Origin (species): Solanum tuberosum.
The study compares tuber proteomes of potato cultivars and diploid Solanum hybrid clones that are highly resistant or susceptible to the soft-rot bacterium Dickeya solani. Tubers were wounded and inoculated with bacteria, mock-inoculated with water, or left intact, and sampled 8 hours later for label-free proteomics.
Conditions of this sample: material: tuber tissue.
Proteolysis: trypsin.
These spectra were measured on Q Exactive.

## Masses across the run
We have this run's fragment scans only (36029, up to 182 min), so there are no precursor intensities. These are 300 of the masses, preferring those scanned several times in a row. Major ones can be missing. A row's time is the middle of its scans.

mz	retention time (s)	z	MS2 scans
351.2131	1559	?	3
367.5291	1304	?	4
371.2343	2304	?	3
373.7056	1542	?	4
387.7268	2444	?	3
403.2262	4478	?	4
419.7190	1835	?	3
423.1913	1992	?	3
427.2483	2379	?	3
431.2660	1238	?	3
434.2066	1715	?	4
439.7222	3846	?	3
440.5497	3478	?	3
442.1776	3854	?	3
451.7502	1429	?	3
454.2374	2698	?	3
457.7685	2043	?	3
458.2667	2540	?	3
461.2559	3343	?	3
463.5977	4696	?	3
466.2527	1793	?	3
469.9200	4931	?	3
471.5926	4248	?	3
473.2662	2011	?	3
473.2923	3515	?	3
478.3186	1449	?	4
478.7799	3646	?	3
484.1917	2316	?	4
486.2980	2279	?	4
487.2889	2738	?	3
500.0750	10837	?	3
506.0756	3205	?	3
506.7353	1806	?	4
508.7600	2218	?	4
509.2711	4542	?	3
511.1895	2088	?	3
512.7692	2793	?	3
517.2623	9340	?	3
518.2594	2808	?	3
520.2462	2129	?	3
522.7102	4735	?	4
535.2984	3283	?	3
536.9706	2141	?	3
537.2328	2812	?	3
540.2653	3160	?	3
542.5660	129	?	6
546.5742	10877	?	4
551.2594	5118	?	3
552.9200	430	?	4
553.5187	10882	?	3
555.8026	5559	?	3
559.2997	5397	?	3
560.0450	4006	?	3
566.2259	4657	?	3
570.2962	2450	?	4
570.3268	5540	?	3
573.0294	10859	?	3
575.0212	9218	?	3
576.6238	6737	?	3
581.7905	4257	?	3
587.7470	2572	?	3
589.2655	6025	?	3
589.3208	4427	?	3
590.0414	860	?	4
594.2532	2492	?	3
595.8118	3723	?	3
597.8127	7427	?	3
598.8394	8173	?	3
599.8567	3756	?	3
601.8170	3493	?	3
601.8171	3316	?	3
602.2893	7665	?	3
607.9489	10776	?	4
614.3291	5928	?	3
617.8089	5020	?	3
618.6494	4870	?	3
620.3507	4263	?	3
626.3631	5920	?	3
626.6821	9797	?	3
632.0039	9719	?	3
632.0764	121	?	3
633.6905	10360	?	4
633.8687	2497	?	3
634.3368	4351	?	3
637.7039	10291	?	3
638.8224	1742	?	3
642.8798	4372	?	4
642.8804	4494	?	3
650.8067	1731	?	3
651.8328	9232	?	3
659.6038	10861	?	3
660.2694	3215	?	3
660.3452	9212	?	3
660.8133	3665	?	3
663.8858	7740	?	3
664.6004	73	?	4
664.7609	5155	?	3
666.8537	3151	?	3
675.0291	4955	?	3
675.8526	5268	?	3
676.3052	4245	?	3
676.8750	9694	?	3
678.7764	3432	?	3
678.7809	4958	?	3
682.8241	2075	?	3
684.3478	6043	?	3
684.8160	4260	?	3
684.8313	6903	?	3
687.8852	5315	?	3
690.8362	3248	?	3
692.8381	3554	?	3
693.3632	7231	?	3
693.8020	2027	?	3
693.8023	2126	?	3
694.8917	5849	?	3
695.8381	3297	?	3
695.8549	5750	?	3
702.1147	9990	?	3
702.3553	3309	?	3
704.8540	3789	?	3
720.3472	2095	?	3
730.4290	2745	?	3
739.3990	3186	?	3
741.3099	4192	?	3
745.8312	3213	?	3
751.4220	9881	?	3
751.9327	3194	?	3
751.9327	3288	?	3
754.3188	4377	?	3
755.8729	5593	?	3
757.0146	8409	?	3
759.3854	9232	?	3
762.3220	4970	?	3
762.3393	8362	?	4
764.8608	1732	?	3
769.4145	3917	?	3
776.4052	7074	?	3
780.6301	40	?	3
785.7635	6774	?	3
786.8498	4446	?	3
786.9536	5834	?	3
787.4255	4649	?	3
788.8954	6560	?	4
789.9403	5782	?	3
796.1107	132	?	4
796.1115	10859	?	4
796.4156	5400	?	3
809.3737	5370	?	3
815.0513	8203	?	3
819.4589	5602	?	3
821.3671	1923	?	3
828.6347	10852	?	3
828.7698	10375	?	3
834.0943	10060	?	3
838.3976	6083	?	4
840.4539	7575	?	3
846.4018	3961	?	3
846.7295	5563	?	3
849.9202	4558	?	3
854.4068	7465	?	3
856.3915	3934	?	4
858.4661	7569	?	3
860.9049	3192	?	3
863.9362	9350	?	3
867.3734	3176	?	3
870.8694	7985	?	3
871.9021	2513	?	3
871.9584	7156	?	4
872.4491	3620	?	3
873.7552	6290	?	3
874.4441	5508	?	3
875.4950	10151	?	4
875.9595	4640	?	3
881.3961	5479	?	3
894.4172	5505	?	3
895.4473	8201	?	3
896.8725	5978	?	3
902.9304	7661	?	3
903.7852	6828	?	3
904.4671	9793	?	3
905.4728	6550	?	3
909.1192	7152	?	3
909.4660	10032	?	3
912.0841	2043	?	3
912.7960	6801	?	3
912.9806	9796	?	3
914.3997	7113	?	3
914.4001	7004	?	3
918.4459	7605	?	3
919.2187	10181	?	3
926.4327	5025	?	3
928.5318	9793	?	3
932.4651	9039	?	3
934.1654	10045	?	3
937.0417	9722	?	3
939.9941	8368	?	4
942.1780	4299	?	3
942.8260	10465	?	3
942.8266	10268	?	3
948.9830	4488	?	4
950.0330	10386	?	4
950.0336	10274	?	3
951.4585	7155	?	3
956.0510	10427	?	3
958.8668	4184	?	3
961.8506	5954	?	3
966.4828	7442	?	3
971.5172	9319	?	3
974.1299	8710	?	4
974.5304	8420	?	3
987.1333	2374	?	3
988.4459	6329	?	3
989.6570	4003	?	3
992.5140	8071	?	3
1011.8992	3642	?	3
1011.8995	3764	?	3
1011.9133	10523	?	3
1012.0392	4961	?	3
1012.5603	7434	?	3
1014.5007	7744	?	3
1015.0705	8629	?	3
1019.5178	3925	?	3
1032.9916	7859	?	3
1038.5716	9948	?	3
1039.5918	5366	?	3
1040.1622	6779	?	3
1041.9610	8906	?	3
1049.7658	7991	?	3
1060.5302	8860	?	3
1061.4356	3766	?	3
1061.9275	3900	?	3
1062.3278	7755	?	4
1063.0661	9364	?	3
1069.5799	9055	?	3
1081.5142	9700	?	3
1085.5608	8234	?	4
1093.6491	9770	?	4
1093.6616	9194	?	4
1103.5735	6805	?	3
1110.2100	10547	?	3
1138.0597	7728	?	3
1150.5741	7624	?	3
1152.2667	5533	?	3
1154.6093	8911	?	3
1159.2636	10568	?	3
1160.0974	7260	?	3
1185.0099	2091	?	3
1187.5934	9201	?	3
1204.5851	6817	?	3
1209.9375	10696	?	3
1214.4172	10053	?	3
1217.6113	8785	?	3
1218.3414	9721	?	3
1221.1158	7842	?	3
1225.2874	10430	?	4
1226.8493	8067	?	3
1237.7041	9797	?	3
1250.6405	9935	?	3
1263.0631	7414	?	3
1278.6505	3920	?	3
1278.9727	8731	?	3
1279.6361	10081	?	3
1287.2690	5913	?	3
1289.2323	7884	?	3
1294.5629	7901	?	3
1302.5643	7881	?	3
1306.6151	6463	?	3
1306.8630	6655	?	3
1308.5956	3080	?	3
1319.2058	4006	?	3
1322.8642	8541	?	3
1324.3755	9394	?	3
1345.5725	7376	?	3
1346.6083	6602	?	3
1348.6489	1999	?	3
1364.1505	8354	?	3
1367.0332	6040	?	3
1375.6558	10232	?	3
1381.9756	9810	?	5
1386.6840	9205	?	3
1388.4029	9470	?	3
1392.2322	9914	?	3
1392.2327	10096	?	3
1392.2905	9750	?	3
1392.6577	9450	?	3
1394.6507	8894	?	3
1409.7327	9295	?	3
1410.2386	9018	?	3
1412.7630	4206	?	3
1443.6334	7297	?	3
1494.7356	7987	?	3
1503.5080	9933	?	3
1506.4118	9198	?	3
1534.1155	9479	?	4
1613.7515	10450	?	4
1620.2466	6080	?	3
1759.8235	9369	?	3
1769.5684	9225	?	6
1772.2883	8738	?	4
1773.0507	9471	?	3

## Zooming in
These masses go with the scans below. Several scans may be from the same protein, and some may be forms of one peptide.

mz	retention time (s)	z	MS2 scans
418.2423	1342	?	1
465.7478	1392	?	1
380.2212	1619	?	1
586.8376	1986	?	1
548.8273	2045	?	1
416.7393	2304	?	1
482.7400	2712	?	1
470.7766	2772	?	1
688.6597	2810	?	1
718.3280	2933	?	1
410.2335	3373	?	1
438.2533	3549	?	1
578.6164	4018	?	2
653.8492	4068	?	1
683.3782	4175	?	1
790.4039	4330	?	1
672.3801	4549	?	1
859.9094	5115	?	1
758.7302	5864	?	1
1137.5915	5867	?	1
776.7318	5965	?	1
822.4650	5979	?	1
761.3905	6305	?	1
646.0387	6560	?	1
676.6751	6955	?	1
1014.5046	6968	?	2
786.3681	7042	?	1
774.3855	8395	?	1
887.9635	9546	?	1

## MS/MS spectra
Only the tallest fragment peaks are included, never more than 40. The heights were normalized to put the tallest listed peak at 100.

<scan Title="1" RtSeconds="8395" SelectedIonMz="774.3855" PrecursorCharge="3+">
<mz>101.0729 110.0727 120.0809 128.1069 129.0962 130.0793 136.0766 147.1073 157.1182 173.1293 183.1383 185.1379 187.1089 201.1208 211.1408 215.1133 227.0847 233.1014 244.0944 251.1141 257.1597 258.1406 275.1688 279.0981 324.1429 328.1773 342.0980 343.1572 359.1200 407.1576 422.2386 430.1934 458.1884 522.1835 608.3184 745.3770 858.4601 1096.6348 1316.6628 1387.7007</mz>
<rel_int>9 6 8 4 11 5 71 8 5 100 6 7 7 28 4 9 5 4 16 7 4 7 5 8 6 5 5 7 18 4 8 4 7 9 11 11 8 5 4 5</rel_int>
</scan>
Matches:
#1 SLYDQDVLAEDTILHWFQK (high, 90%)
Protein: W2 domain-containing protein (KY290_025832, A0ABQ7UUQ0)
Ion assignments:
- a2, 173.1293
- immonium Y, 136.0766
- b2, 201.1208
- internal DQD, 359.1200
- internal DQ, 244.0944
- y4, 608.3184
- y5, 745.3770
- internal YDQD, 522.1835
- y3, 422.2386
- internal YD, 279.0981
- immonium F, 120.0809
- y6, 858.4601
- internal DQDV, 458.1884
- internal HW, 324.1429
- immonium H, 110.0727
- y11, 1387.7007
- y2, 275.1688
- y2-H2O, 257.1597
- internal YDQ, 407.1576
- y10, 1316.6628

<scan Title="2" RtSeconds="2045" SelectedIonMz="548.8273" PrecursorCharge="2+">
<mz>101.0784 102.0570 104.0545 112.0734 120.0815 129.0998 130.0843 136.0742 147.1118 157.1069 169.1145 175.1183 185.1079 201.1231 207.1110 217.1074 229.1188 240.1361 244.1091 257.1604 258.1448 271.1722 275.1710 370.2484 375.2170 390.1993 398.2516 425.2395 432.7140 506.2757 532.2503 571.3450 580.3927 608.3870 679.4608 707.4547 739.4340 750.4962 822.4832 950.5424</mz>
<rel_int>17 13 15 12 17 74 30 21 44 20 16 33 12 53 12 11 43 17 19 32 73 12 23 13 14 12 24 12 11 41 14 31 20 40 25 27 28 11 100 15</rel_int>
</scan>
Matches:
#1 RQLPIVDQK (very high, 99%)
Protein: SLH domain-containing protein (KY290_017994, A0ABQ7VCX8)
Ion assignments:
- b7, 822.4832
- y2-NH3, 258.1448
- y1, 147.1118
- b5, 608.3870
- y2-H2O, 257.1604
- y1-NH3, 130.0843
- b6, 707.4547
- a6, 679.4608
- b3, 398.2516
- y2, 275.1710
- a5, 580.3927
- b8, 950.5424
- y3, 390.1993
- internal PIVD, 425.2395

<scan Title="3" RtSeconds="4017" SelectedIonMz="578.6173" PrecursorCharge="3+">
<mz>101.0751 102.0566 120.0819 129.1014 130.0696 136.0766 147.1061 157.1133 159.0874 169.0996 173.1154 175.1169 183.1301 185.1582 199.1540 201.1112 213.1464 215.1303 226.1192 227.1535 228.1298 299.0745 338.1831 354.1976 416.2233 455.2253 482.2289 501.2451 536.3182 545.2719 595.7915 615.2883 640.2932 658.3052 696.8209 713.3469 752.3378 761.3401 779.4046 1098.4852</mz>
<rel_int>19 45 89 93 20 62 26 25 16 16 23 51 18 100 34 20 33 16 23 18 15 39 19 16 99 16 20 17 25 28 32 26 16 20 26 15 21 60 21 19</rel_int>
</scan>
Matches:
#1 VIESDVQPGDLC[Methylthio]TRR (moderate, 80%)
Protein: SLH domain-containing protein (KY290_017994, A0ABQ7VCX8), if the peptide is right
Ion assignments:
- y13^2, 761.3401
- y1, 175.1169
- y10^2, 595.7915
- y12^2, 696.8209
- y13-H2O^2, 752.3378
- y8^2, 482.2289

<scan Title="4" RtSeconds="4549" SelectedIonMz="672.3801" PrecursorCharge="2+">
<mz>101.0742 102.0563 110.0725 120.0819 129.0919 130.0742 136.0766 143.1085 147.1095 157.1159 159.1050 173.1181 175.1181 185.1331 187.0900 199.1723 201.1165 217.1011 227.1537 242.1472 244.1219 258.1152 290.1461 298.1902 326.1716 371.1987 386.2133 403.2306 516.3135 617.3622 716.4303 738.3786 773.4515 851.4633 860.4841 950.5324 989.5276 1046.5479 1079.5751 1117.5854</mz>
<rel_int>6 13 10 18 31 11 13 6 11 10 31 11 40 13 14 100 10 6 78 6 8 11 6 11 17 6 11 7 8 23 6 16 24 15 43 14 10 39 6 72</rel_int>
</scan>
Matches:
#1 LLAGESGVTLIDR (very high, 99%)
Protein: beta-ketoacyl-[acyl-carrier-protein] synthase I (KY290_035195, A0ABQ7U5D1)
Ion assignments:
- y11, 1117.5854
- y8, 860.4841
- y1, 175.1181
- y10, 1046.5479
- y7, 773.4515
- y5, 617.3622
- immonium E, 102.0563
- y9, 989.5276
- y4, 516.3135
- y3, 403.2306
- y2, 290.1461
- y6, 716.4303

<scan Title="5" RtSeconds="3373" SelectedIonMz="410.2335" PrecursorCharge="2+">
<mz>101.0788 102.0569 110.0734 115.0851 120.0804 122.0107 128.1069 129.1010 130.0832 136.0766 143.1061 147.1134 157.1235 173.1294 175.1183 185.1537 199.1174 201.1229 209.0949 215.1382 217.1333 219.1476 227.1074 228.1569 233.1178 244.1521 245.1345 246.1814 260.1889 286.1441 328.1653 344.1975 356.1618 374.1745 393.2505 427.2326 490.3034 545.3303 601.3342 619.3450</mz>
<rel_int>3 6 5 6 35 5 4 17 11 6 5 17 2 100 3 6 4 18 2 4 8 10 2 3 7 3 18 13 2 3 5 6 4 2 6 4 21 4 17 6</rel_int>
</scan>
Matches:
#1 SLEPFVK (high, 90%)
Protein: W2 domain-containing protein (KY290_025832, A0ABQ7UUQ0)
Ion assignments:
- a2, 173.1294
- immonium F, 120.0804
- y4, 490.3034
- b2, 201.1229
- y1, 147.1134
- y1-H2O, 129.1010
- y5-H2O, 601.3342
- y2, 246.1814
- y5, 619.3450
- y3, 393.2505
- internal PFV, 344.1975
- internal EPF-H2O, 356.1618
- internal EPF, 374.1745

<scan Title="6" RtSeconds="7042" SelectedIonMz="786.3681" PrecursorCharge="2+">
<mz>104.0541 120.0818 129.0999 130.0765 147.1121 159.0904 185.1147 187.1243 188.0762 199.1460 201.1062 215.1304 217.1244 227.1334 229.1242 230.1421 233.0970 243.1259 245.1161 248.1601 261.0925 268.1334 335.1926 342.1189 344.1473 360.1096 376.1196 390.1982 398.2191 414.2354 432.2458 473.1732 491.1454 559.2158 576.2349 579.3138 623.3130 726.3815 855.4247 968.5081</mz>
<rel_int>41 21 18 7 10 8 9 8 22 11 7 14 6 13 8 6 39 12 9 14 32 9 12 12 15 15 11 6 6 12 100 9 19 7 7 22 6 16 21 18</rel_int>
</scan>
Matches:
#1 MEDDLLEFFPSTK (very high, 99%)
Protein: W2 domain-containing protein (KY290_025832, A0ABQ7UUQ0)
Ion assignments:
- y4, 432.2458
- immonium M, 104.0541
- a2, 233.0970
- b2, 261.0925
- y5, 579.3138
- immonium F, 120.0818
- y7, 855.4247
- b4, 491.1454
- y8, 968.5081
- y6, 726.3815
- internal DDL, 344.1473
- y2, 248.1601
- y4-H2O, 414.2354
- y3, 335.1926
- b3, 376.1196
- y1, 147.1121

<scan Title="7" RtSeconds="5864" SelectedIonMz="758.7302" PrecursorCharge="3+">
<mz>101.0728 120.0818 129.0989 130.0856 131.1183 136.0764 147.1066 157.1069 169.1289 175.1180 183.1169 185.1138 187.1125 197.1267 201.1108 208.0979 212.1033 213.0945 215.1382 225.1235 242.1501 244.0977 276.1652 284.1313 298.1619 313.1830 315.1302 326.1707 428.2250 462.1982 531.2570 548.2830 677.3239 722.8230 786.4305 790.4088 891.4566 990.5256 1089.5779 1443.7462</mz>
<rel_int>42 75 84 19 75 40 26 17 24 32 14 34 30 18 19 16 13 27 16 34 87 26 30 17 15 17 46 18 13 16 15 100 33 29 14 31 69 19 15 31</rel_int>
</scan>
Matches:
#1 LQADQFKPVEQVTLEPFER (very high, 99%)
Protein: Fibrillarin (KY290_018014, A0ABQ7VD85)
Ion assignments:
- y4, 548.2830
- b2, 242.1501
- immonium F, 120.0818
- y7, 891.4566
- internal QAD, 315.1302
- b2-NH3, 225.1235
- y5, 677.3239
- y1, 175.1180
- y6, 790.4088
- y12, 1443.7462
- y8, 990.5256
- internal PV, 197.1267
- internal PVE, 326.1707
- y1-H2O, 157.1069
- b3, 313.1830
- internal ADQF, 462.1982
- internal TL, 215.1382
- y4-NH3, 531.2570
- y13^2, 786.4305

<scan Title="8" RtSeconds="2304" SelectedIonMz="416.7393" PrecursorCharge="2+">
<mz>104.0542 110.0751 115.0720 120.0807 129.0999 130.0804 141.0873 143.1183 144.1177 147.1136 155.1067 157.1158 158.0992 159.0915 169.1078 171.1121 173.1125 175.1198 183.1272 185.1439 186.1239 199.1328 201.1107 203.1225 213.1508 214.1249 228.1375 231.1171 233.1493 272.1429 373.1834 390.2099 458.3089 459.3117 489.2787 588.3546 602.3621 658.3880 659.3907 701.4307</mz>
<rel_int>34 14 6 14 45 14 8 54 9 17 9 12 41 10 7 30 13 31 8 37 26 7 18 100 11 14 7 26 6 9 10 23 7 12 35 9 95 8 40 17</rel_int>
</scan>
Matches:
#1 MVLVTNR (high, 90%)
Protein: Coiled-coil domain-containing protein (KY290_004355, A0ABQ7WXS1)
Ion assignments:
- a2, 203.1225
- y5, 602.3621
- y4, 489.2787
- immonium M, 104.0542
- y1, 175.1198
- b2, 231.1171
- y3, 390.2099
- y6, 701.4307
- y3-NH3, 373.1834

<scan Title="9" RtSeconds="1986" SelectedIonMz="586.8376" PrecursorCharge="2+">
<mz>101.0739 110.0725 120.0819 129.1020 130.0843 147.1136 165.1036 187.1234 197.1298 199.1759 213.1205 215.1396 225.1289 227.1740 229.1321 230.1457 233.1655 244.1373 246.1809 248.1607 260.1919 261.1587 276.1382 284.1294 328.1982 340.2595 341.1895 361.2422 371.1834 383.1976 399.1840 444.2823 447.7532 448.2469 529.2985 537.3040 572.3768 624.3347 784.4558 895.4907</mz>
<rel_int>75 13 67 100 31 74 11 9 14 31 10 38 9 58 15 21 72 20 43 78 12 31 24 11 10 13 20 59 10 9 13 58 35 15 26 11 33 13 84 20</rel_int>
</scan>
Matches:
#1 LFQPDKPVTK (very high, 99%)
Protein: SLH domain-containing protein (KY290_017994, A0ABQ7VCX8)
Ion assignments:
- y1-H2O, 129.1020
- y7, 784.4558
- y2, 248.1607
- y1, 147.1136
- a2, 233.1655
- immonium F, 120.0819
- y4, 444.2823
- y8-H2O^2, 447.7532
- y5, 572.3768
- y1-NH3, 130.0843
- b2, 261.1587
- y8-NH3, 895.4907
- y8-NH3^2, 448.2469
- internal PV, 197.1298
- internal PDKPV, 537.3040

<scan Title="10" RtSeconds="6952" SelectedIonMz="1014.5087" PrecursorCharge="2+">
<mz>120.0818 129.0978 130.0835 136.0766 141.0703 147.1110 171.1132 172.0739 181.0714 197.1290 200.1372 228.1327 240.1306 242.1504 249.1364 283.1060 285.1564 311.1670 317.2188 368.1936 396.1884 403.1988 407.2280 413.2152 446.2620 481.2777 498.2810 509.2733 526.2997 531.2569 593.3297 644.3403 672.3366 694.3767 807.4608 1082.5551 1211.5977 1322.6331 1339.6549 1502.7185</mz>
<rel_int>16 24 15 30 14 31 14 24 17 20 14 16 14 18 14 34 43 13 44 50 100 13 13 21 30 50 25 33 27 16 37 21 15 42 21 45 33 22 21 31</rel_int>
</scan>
Matches:
#1 AGLGNLYQEGSMLTFEGIK (very high, 99%)
Protein: NTF2 domain-containing protein (KY290_024666, A0ABQ7URA9)
Ion assignments:
- b5-NH3, 396.1884
- y10, 1082.5551
- y3, 317.2188
- internal LGN, 285.1564
- y6, 694.3767
- y5, 593.3297
- b6-NH3, 509.2733
- y11, 1211.5977
- y1, 147.1110
- y13, 1502.7185
- y4, 446.2620
- immonium Y, 136.0766
- b6, 526.2997
- y12-NH3, 1322.6331
- b5, 413.2152
- y12, 1339.6549
- y7, 807.4608
- b3, 242.1504
- immonium F, 120.0818
- internal NL, 228.1327
- b7-NH3, 672.3366
- internal GL, 171.1132
- internal NL-CO, 200.1372

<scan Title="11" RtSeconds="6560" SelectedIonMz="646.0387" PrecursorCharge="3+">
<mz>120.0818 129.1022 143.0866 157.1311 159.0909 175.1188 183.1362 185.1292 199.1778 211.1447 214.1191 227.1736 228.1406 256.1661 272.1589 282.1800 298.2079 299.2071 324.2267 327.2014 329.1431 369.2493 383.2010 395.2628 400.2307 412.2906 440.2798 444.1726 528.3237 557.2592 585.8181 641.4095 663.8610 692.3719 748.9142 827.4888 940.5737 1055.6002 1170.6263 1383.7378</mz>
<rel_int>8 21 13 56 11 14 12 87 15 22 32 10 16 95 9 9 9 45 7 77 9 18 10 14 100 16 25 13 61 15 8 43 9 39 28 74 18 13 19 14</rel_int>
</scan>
Matches:
#1 LAAAILGGVDDIWIKPGAR (very high, 99%)
Protein: Fibrillarin (KY290_018014, A0ABQ7VD85)
Ion assignments:
- y4, 400.2307
- b3, 256.1661
- b2, 185.1292
- b4, 327.2014
- y7, 827.4888
- y5, 528.3237
- a2, 157.1311
- a4, 299.2071
- y6, 641.4095
- y13^2, 692.3719
- internal AAA, 214.1191
- y14^2, 748.9142
- y10, 1170.6263
- y8, 940.5737
- internal AAIL, 369.2493
- y1, 175.1188
- y13, 1383.7378
- y9, 1055.6002
- immonium W, 159.0909
- y4-NH3, 383.2010
- internal IL, 227.1736
- y12^2, 663.8610
- internal GGVD, 329.1431
- y10^2, 585.8181

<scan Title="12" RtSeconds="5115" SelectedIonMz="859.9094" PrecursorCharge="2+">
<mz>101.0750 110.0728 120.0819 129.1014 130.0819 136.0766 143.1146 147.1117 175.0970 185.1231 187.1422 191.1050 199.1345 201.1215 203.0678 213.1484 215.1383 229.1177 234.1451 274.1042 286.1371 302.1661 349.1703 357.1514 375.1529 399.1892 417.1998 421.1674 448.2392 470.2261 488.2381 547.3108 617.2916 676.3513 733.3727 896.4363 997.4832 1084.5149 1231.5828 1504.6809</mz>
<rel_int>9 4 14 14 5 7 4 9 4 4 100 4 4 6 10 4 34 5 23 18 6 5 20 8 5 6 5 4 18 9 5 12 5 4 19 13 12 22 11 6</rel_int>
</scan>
Matches:
#1 TLSDAFSTYGEVVDSK (very high, 99%)
Protein: RRM domain-containing protein (KY290_006797, A0ABQ7WHZ4)
Ion assignments:
- a2, 187.1422
- b2, 215.1383
- y2, 234.1451
- y10, 1084.5149
- y3, 349.1703
- y7, 733.3727
- y4, 448.2392
- internal SDA, 274.1042
- y1-H2O, 129.1014
- immonium F, 120.0819
- y8, 896.4363
- y5, 547.3108
- y9, 997.4832
- y11, 1231.5828
- internal SD, 203.0678
- b5-H2O, 470.2261
- y1, 147.1117
- immonium Y, 136.0766
- internal GEV, 286.1371
- internal LS, 201.1215
- y14, 1504.6809
- b4-H2O, 399.1892
- b4, 417.1998
- b5, 488.2381
- internal EV, 229.1177
- b6-H2O, 617.2916
- y6, 676.3513

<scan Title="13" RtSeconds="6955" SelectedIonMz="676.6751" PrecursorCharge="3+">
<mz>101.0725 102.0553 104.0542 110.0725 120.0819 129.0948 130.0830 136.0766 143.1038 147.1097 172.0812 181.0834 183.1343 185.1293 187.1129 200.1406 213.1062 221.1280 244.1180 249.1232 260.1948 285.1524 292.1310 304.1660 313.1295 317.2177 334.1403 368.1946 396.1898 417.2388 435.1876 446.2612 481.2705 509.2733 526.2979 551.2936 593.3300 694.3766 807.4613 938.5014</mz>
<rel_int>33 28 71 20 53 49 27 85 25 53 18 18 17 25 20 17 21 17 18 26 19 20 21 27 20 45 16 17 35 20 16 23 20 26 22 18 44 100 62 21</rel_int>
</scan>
Same neutral mass as scan 10, at another charge and at about the same time. Recurring here: that scan's b6, y3, y4, y5, y6 and y7.
Matches:
#1 AGLGNLYQEGSMLTFEGIK (high, 90%)
Protein: NTF2 domain-containing protein (KY290_024666, A0ABQ7URA9)
Ion assignments:
- y6, 694.3766
- immonium Y, 136.0766
- immonium M, 104.0542
- y7, 807.4613
- immonium F, 120.0819
- y3, 317.2177
- y5, 593.3300
- b5-NH3, 396.1898
- a2, 101.0725
- immonium E, 102.0553
- internal TF, 249.1232
- b6-NH3, 509.2733
- y4, 446.2612
- b6, 526.2979
- y8, 938.5014
- internal YQ, 292.1310
- y2, 260.1948
- internal TF-CO, 221.1280
- internal FEG, 334.1403
- internal TFEG, 435.1876

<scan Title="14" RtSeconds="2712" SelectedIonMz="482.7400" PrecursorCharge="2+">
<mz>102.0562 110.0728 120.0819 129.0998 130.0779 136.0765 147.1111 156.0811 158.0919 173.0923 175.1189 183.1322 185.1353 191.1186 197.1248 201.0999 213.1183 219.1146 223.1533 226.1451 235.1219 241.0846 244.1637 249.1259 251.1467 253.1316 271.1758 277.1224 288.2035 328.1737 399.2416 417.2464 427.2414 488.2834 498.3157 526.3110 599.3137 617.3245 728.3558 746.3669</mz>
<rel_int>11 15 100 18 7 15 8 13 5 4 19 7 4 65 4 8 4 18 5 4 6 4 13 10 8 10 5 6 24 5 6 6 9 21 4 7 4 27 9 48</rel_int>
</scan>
Matches:
#1 AFEEAELR (very high, 99%)
Protein: Coiled-coil domain-containing protein (KY290_004355, A0ABQ7WXS1)
Ion assignments:
- immonium F, 120.0819
- a2, 191.1186
- y6, 746.3669
- y5, 617.3245
- y2, 288.2035
- y4, 488.2834
- y1, 175.1189
- b2, 219.1146
- immonium E, 102.0562
- y6-H2O, 728.3558
- b2-H2O, 201.0999
- y3, 417.2464
- y2-NH3, 271.1758
- y1-NH3, 158.0919
- y5-H2O, 599.3137

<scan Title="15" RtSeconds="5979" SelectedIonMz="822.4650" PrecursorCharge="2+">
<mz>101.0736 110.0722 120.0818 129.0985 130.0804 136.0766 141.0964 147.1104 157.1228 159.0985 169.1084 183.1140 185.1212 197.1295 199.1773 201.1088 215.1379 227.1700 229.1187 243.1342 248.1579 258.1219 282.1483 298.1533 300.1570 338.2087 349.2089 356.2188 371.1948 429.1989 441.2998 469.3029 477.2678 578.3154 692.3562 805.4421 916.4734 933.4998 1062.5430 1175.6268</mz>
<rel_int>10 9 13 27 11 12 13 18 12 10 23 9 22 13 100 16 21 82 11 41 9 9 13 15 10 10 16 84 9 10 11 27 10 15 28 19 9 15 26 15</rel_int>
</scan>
Matches:
#1 LIELLEQINTQTTK (very high, 99%)
Protein: DNA-binding protein DDB_G0278111-like (KY290_014319, A0ABQ7VR26)
Ion assignments:
- b3, 356.2188
- internal IE, 243.1342
- y6, 692.3562
- b4, 469.3029
- y9, 1062.5430
- internal IE-CO, 215.1379
- y7, 805.4421
- y1, 147.1104
- y3, 349.2089
- y5, 578.3154
- y8, 933.4998
- y10, 1175.6268
- b3-H2O, 338.2087
- y4, 477.2678
- internal LEQ, 371.1948
- y2, 248.1579
- y8-NH3, 916.4734

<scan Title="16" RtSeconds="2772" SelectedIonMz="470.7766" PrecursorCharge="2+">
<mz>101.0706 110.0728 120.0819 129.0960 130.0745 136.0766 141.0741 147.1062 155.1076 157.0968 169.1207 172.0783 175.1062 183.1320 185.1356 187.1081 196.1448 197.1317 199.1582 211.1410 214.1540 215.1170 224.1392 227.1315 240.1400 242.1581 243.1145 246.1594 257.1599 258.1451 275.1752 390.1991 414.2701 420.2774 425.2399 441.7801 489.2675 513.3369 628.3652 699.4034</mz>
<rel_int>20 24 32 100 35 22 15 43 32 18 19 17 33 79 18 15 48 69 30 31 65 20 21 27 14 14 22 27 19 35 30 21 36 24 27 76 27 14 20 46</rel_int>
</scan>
Matches:
#1 QLPIVDQK (very high, 98%)
Protein: SLH domain-containing protein (KY290_017994, A0ABQ7VCX8)
Ion assignments:
- a2, 214.1540
- y6, 699.4034
- y2-NH3, 258.1451
- y2, 275.1752
- internal PIVD, 425.2399
- y4, 489.2675
- b2-H2O, 224.1392
- y3, 390.1991
- a1, 101.0706
- y2-H2O, 257.1599

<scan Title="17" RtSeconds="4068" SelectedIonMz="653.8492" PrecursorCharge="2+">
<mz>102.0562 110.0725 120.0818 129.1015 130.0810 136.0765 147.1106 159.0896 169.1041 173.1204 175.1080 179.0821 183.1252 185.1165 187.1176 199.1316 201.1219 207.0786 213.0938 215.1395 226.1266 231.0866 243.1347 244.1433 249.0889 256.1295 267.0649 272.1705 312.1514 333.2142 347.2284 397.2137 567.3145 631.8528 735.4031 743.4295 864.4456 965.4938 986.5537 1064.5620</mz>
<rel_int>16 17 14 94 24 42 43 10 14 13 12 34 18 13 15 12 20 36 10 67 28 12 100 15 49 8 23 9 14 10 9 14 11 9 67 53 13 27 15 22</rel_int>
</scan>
Matches:
#1 IEVTEPASFSVK (very high, 99%)
Protein: Single-stranded DNA binding protein Ssb-like OB fold domain-containing protein (LOC102603706, M1D248)
Ion assignments:
- b2, 243.1347
- y1-H2O, 129.1015
- a2, 215.1395
- y7, 735.4031
- y1, 147.1106
- y9, 965.4938
- y10, 1064.5620
- immonium E, 102.0562
- immonium F, 120.0818
- y8, 864.4456
- y5, 567.3145
- y3, 333.2142
- internal PAS, 256.1295

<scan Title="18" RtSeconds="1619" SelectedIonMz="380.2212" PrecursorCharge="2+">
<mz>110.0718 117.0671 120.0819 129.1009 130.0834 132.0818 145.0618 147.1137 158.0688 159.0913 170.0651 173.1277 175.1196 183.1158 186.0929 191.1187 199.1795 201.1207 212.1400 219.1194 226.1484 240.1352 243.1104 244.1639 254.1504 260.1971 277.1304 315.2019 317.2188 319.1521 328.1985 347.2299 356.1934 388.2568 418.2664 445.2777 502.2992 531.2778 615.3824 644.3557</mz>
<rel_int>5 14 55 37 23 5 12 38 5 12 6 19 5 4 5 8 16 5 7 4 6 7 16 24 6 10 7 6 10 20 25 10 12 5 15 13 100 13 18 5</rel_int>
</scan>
Matches:
#1 GSIGGAGLK (very high, 99%)
Protein: Translation machinery associated TMA7 (KY290_010355, A0ABQ7VZJ7)
Ion assignments:
- y6, 502.2992
- y1, 147.1137
- y1-H2O, 129.1009
- y7, 615.3824
- internal GGAG, 243.1104
- a2, 117.0671
- y5, 445.2777
- b2, 145.0618
- y3, 317.2188
- y2, 260.1971
- b3-H2O, 240.1352
- y4, 388.2568

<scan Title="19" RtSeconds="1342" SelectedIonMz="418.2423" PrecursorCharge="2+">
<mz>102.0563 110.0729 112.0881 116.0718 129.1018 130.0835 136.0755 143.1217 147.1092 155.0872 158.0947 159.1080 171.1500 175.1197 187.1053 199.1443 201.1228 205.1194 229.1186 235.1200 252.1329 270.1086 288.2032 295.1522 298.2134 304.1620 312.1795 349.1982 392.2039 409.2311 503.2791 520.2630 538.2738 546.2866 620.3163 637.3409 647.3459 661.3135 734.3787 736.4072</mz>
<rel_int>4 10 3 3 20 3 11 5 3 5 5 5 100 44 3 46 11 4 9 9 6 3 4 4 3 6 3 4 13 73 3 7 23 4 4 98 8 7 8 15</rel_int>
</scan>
Matches:
#1 VVVEPHR (very high, 99%)
Protein: Fibrillarin (KY290_018014, A0ABQ7VD85)
Ion assignments:
- a2, 171.1500
- y5, 637.3409
- y3, 409.2311
- b2, 199.1443
- y1, 175.1197
- y4, 538.2738
- y6, 736.4072
- y3-NH3, 392.2039
- internal VE-CO, 201.1228
- immonium H, 110.0729
- internal PH, 235.1200
- internal VE, 229.1186
- y4-H2O, 520.2630
- y1-NH3, 158.0947
- y2-NH3, 295.1522
- immonium E, 102.0563
- y5-NH3, 620.3163
- b3, 298.2134
- y2, 312.1795
- immonium R-NH3, 112.0881

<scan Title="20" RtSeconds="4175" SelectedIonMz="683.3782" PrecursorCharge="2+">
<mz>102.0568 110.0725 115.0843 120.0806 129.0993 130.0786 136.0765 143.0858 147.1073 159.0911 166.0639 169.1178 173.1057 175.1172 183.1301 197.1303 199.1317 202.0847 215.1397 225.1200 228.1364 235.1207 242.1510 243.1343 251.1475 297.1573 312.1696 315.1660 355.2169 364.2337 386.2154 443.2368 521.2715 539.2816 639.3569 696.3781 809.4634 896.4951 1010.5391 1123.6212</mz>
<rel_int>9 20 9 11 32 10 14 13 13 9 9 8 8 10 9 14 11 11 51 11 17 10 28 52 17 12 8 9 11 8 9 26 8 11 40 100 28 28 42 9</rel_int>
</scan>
Matches:
#1 ELINSLGPVGGPGR (very high, 99%)
Protein: C3H1-type domain-containing protein (KY290_006284, A0ABQ7WGI1)
Ion assignments:
- y8, 696.3781
- b2, 243.1343
- a2, 215.1397
- y11, 1010.5391
- y7, 639.3569
- y9, 809.4634
- y10, 896.4951
- y5, 443.2368
- internal IN, 228.1364
- internal PV, 197.1303
- internal INS-H2O, 297.1573
- b5-H2O, 539.2816
- y1, 175.1172
- y12, 1123.6212
- internal INS, 315.1660
- a1, 102.0568
- y4, 386.2154
- y3-NH3, 312.1696

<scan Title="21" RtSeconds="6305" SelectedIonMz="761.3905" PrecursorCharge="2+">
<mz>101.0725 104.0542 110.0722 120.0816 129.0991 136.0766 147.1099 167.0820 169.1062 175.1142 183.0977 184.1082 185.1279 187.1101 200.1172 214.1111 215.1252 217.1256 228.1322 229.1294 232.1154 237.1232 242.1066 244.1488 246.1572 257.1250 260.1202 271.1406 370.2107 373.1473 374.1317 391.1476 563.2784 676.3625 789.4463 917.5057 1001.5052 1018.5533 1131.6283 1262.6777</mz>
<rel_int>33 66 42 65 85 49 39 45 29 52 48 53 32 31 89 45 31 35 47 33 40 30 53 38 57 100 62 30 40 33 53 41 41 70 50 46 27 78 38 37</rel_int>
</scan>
Matches:
#1 QMMLTQILTSEAR (very high, 99%)
Protein: DNA-binding protein DDB_G0278111-like (KY290_014319, A0ABQ7VR26)
Ion assignments:
- y9, 1018.5533
- y6, 676.3625
- immonium M, 104.0542
- y2, 246.1572
- y7, 789.4463
- y8, 917.5057
- b3, 391.1476
- y5, 563.2784
- y10, 1131.6283
- y11, 1262.6777
- y2-NH3, 229.1294
- a1, 101.0725

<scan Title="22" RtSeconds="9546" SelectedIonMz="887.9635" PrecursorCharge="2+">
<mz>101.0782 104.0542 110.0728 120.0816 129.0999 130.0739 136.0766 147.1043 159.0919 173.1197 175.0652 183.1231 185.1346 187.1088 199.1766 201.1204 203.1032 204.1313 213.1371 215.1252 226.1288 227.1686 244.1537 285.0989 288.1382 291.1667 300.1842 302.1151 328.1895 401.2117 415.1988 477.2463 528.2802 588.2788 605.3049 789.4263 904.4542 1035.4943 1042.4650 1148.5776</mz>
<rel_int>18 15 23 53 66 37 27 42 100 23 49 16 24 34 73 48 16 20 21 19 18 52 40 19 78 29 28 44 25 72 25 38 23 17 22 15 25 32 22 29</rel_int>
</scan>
Matches:
#1 ILWDVLMDAIQWSGK (very high, 99%)
Protein: W2 domain-containing protein (KY290_025832, A0ABQ7UUQ0)
Ion assignments:
- immonium W, 159.0919
- y4, 477.2463
- y2-NH3, 187.1088
- y9, 1035.4943
- y10, 1148.5776
- y3, 291.1667
- y8, 904.4542
- internal LWD, 415.1988
- internal DVL, 328.1895
- b4, 528.2802
- y5, 605.3049
- y5-NH3, 588.2788
- immonium M, 104.0542
- y7, 789.4263

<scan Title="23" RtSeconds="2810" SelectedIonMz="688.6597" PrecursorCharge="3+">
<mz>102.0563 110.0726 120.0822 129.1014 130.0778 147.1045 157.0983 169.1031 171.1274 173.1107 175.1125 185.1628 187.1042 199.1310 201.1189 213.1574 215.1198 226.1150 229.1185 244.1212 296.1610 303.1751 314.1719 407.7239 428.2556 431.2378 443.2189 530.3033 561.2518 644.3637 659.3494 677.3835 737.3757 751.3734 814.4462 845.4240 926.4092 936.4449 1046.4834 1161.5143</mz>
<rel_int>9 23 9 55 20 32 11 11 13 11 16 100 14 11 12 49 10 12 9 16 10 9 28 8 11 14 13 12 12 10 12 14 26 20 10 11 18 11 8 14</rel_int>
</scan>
Matches:
#1 VLGDNEFKDNSGEEVQAGR (high, 90%)
Protein: SLH domain-containing protein (KY290_017994, A0ABQ7VCX8)
Ion assignments:
- a2, 185.1628
- b2, 213.1574
- y17^2, 926.4092
- y4, 431.2378
- y11, 1161.5143
- b8-H2O^2, 443.2189
- y5, 530.3033
- y6, 659.3494
- y8, 845.4240
- immonium F, 120.0822
- y3, 303.1751
- immonium E, 102.0563
- y10, 1046.4834

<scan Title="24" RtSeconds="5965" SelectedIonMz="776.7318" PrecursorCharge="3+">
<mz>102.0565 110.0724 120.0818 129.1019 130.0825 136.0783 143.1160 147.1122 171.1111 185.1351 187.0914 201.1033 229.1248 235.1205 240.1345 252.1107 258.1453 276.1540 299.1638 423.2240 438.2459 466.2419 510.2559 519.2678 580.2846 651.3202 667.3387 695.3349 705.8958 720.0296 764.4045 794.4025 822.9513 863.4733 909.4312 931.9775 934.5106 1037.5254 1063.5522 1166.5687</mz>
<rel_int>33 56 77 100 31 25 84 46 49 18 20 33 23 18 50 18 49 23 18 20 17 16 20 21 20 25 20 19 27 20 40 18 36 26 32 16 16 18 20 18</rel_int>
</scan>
Matches:
#1 AVSAHNALVAEVEKDVNASFEK (very high, 99%)
Protein: SLH domain-containing protein (KY290_017994, A0ABQ7VCX8)
Ion assignments:
- y1-H2O, 129.1019
- a2, 143.1160
- immonium F, 120.0818
- immonium H, 110.0724
- b3-H2O, 240.1345
- b3, 258.1453
- b2, 171.1111
- y1, 147.1122
- b8, 764.4045
- immonium E, 102.0565
- y8, 909.4312
- b9, 863.4733
- b7, 651.3202
- y2, 276.1540
- y9^2, 519.2678
- y4, 510.2559
- y3, 423.2240
- b6, 580.2846
- y20^3, 720.0296
- b11, 1063.5522
- y6, 695.3349
- y9, 1037.5254
- internal HN, 252.1107
- y7, 794.4025
- y10, 1166.5687
- a5, 438.2459
- b5, 466.2419
- y17^2, 931.9775
- b10, 934.5106

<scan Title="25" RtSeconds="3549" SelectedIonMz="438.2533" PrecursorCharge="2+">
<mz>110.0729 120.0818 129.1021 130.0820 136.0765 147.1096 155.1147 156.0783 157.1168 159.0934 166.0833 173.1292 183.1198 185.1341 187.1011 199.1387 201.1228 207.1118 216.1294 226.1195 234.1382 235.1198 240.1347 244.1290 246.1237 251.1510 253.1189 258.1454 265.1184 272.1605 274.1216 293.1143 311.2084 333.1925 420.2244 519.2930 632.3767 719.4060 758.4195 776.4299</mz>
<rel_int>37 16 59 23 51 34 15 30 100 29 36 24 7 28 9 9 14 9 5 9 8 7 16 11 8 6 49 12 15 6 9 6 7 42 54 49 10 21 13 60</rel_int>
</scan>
Matches:
#1 VGSIVSWK (very high, 99%)
Protein: Sn-1 protein (LOC102585375, M1C4P2)
Ion assignments:
- y7, 776.4299
- a2, 129.1021
- y3, 420.2244
- y4, 519.2930
- y2, 333.1925
- immonium W, 159.0934
- y6, 719.4060
- internal GSI-H2O, 240.1347
- y7-H2O, 758.4195
- internal GSI, 258.1454
- b3, 244.1290
- y5, 632.3767
- b3-H2O, 226.1195

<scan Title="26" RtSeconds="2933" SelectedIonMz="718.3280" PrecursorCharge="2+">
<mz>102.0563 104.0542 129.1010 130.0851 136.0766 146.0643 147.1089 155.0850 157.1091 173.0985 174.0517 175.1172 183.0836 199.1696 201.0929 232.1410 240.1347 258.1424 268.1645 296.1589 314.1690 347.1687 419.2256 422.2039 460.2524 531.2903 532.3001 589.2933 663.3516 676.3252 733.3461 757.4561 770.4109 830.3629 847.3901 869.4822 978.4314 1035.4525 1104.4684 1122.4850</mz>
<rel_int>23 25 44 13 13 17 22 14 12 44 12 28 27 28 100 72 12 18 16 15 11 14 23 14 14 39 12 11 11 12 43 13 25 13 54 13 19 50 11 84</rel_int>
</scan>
Matches:
#1 EAISGMNGSELDGR (very high, 99%)
Protein: RRM domain-containing protein (KY290_006797, A0ABQ7WHZ4)
Ion assignments:
- y11, 1122.4850
- y2, 232.1410
- y8, 847.3901
- y10, 1035.4525
- y7, 733.3461
- y1, 175.1172
- immonium M, 104.0542
- a1, 102.0563
- y9, 978.4314
- internal ISG, 258.1424
- b3-H2O, 296.1589
- y3, 347.1687
- y4, 460.2524
- y8-NH3, 830.3629
- internal ISG-H2O, 240.1347
- y1-H2O, 157.1091
- y6, 676.3252
- b3, 314.1690
- y11-H2O, 1104.4684
- y5, 589.2933

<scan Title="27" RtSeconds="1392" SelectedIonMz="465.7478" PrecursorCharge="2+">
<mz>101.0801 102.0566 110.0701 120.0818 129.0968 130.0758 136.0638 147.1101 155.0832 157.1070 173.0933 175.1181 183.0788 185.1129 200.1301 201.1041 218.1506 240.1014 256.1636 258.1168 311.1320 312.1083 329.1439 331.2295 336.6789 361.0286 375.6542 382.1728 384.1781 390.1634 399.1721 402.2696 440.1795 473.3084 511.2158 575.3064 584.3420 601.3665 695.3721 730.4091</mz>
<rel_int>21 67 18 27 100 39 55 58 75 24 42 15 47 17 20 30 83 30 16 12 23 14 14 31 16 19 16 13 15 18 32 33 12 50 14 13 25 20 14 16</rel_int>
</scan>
Matches:
#1 EAEQAALAK (very high, 99%)
Protein: Coiled-coil domain-containing protein (KY290_004355, A0ABQ7WXS1)
Ion assignments:
- y2, 218.1506
- a1, 102.0566
- y1, 147.1101
- y5, 473.3084
- b2-H2O, 183.0788
- a2, 173.0933
- y4, 402.2696
- y3, 331.2295
- y6-NH3, 584.3420
- internal AEQ-H2O, 311.1320
- y6, 601.3665
- y7, 730.4091
- internal AAL, 256.1636
- internal AEQ, 329.1439
- b5-H2O, 511.2158
- b4-H2O, 440.1795

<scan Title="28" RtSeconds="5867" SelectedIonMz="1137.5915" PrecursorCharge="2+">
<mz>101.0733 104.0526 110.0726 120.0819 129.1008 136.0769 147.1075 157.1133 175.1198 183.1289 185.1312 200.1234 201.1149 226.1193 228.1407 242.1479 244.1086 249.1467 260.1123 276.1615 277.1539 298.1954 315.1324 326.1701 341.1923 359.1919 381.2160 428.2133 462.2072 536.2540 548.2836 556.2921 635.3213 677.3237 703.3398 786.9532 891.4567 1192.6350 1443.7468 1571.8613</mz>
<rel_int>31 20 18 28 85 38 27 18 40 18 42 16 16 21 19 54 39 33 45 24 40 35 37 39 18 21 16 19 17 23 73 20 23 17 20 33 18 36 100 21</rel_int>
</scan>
The same neutral mass as scan 7, in a different charge state and at about the same time. The peaks in common include scan 7's b2, y1, y4, y5, y7 and y12.
Matches:
#1 LQADQFKPVEQVTLEPFER (high, 90%)
Protein: Fibrillarin (KY290_018014, A0ABQ7VD85)
Ion assignments:
- y12, 1443.7468
- y4, 548.2836
- b2, 242.1479
- y1, 175.1198
- internal PVE, 326.1701
- internal QAD, 315.1324
- immonium F, 120.0819
- b6, 703.3398
- b4, 428.2133
- y7, 891.4567
- y5, 677.3237

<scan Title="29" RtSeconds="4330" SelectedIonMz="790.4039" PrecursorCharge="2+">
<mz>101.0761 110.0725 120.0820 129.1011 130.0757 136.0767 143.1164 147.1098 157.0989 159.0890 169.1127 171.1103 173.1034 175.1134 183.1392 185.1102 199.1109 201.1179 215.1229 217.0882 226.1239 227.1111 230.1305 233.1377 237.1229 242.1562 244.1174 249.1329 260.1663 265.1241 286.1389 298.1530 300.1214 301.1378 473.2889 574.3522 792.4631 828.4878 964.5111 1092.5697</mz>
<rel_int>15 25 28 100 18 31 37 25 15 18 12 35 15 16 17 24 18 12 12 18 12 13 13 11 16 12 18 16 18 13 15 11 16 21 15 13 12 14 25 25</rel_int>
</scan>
Matches:
#1 AVDTTGAGDAFTGGVLK (high, 90%)
Protein: fructokinase (KY290_017912, A0ABQ7VCP9)
Ion assignments:
- y1-H2O, 129.1011
- a2, 143.1164
- b2, 171.1103
- immonium F, 120.0820
- y12, 1092.5697
- y10, 964.5111
- b3, 286.1389
- y6, 574.3522
- y8, 792.4631

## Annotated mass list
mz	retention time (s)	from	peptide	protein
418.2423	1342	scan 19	VVVEPHR	Fibrillarin (A0ABQ7VD85)
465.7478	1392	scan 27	EAEQAALAK	Coiled-coil domain-containing protein (A0ABQ7WXS1)
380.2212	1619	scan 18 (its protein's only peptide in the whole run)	GSIGGAGLK	Translation machinery associated TMA7 (A0ABQ7VZJ7) (rests on one peptide)
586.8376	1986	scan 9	LFQPDKPVTK	SLH domain-containing protein (A0ABQ7VCX8)
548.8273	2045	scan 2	RQLPIVDQK	SLH domain-containing protein (A0ABQ7VCX8)
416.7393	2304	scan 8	MVLVTNR	Coiled-coil domain-containing protein (A0ABQ7WXS1)
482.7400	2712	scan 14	AFEEAELR	Coiled-coil domain-containing protein (A0ABQ7WXS1)
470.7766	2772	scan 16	QLPIVDQK	SLH domain-containing protein (A0ABQ7VCX8)
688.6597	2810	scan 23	VLGDNEFKDNSGEEVQAGR	SLH domain-containing protein (A0ABQ7VCX8)
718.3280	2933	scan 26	EAISGMNGSELDGR	RRM domain-containing protein (A0ABQ7WHZ4)
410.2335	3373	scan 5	SLEPFVK	W2 domain-containing protein (A0ABQ7UUQ0)
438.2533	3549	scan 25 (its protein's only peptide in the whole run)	VGSIVSWK	Sn-1 protein (M1C4P2) (rests on one peptide)
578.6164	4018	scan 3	VIESDVQPGDLC[Methylthio]TRR (uncertain)	SLH domain-containing protein (A0ABQ7VCX8), if the peptide is right
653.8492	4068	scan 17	IEVTEPASFSVK	Single-stranded DNA binding protein Ssb-like OB fold domain-containing protein (M1D248)
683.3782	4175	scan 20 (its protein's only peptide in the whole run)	ELINSLGPVGGPGR	C3H1-type domain-containing protein (A0ABQ7WGI1) (rests on one peptide)
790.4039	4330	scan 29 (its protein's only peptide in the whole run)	AVDTTGAGDAFTGGVLK	fructokinase (A0ABQ7VCP9) (rests on one peptide)
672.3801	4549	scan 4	LLAGESGVTLIDR	beta-ketoacyl-[acyl-carrier-protein] synthase I (A0ABQ7U5D1)
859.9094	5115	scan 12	TLSDAFSTYGEVVDSK	RRM domain-containing protein (A0ABQ7WHZ4)
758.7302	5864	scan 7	LQADQFKPVEQVTLEPFER	Fibrillarin (A0ABQ7VD85)
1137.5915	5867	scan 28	LQADQFKPVEQVTLEPFER	Fibrillarin (A0ABQ7VD85)
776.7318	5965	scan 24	AVSAHNALVAEVEKDVNASFEK	SLH domain-containing protein (A0ABQ7VCX8)
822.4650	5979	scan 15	LIELLEQINTQTTK	DNA-binding protein DDB_G0278111-like (A0ABQ7VR26)
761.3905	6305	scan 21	QMMLTQILTSEAR	DNA-binding protein DDB_G0278111-like (A0ABQ7VR26)
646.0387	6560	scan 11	LAAAILGGVDDIWIKPGAR	Fibrillarin (A0ABQ7VD85)
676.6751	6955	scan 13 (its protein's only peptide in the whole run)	AGLGNLYQEGSMLTFEGIK	NTF2 domain-containing protein (A0ABQ7URA9) (rests on one peptide)
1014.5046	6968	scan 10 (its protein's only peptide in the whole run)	AGLGNLYQEGSMLTFEGIK	NTF2 domain-containing protein (A0ABQ7URA9) (rests on one peptide)
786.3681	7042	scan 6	MEDDLLEFFPSTK	W2 domain-containing protein (A0ABQ7UUQ0)
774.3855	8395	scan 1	SLYDQDVLAEDTILHWFQK	W2 domain-containing protein (A0ABQ7UUQ0)
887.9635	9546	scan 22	ILWDVLMDAIQWSGK	W2 domain-containing protein (A0ABQ7UUQ0)

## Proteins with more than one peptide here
- Scans 1, 5, 6 and 22: 4 peptides of W2 domain-containing protein (KY290_025832, A0ABQ7UUQ0). These scans cover residues 210-222, 294-308, 365-383 and 396-402 of its 411 residues.
- Scans 2, 9, 16, 23 and 24: 5 peptides of SLH domain-containing protein (KY290_017994, A0ABQ7VCX8). These scans cover residues 155-173, 557-565, 608-617 and 649-670 of its 943 residues. Scan 3 may belong here too.
- Scans 7, 11, 19 and 28: 3 peptides of Fibrillarin (KY290_018014, A0ABQ7VD85). These scans cover residues 106-112, 165-183 and 307-325 of its 344 residues.
- Scans 8, 14 and 27: 3 peptides of Coiled-coil domain-containing protein (KY290_004355, A0ABQ7WXS1). These scans cover residues 111-119, 140-146 and 187-194 of its 237 residues.
- Scans 12 and 26: 2 peptides of RRM domain-containing protein (KY290_006797, A0ABQ7WHZ4). These scans cover residues 22-37 and 63-76 of its 161 residues.
- Scans 15 and 21: 2 peptides of DNA-binding protein DDB_G0278111-like (KY290_014319, A0ABQ7VR26). These scans cover residues 47-59 and 98-111 of its 128 residues.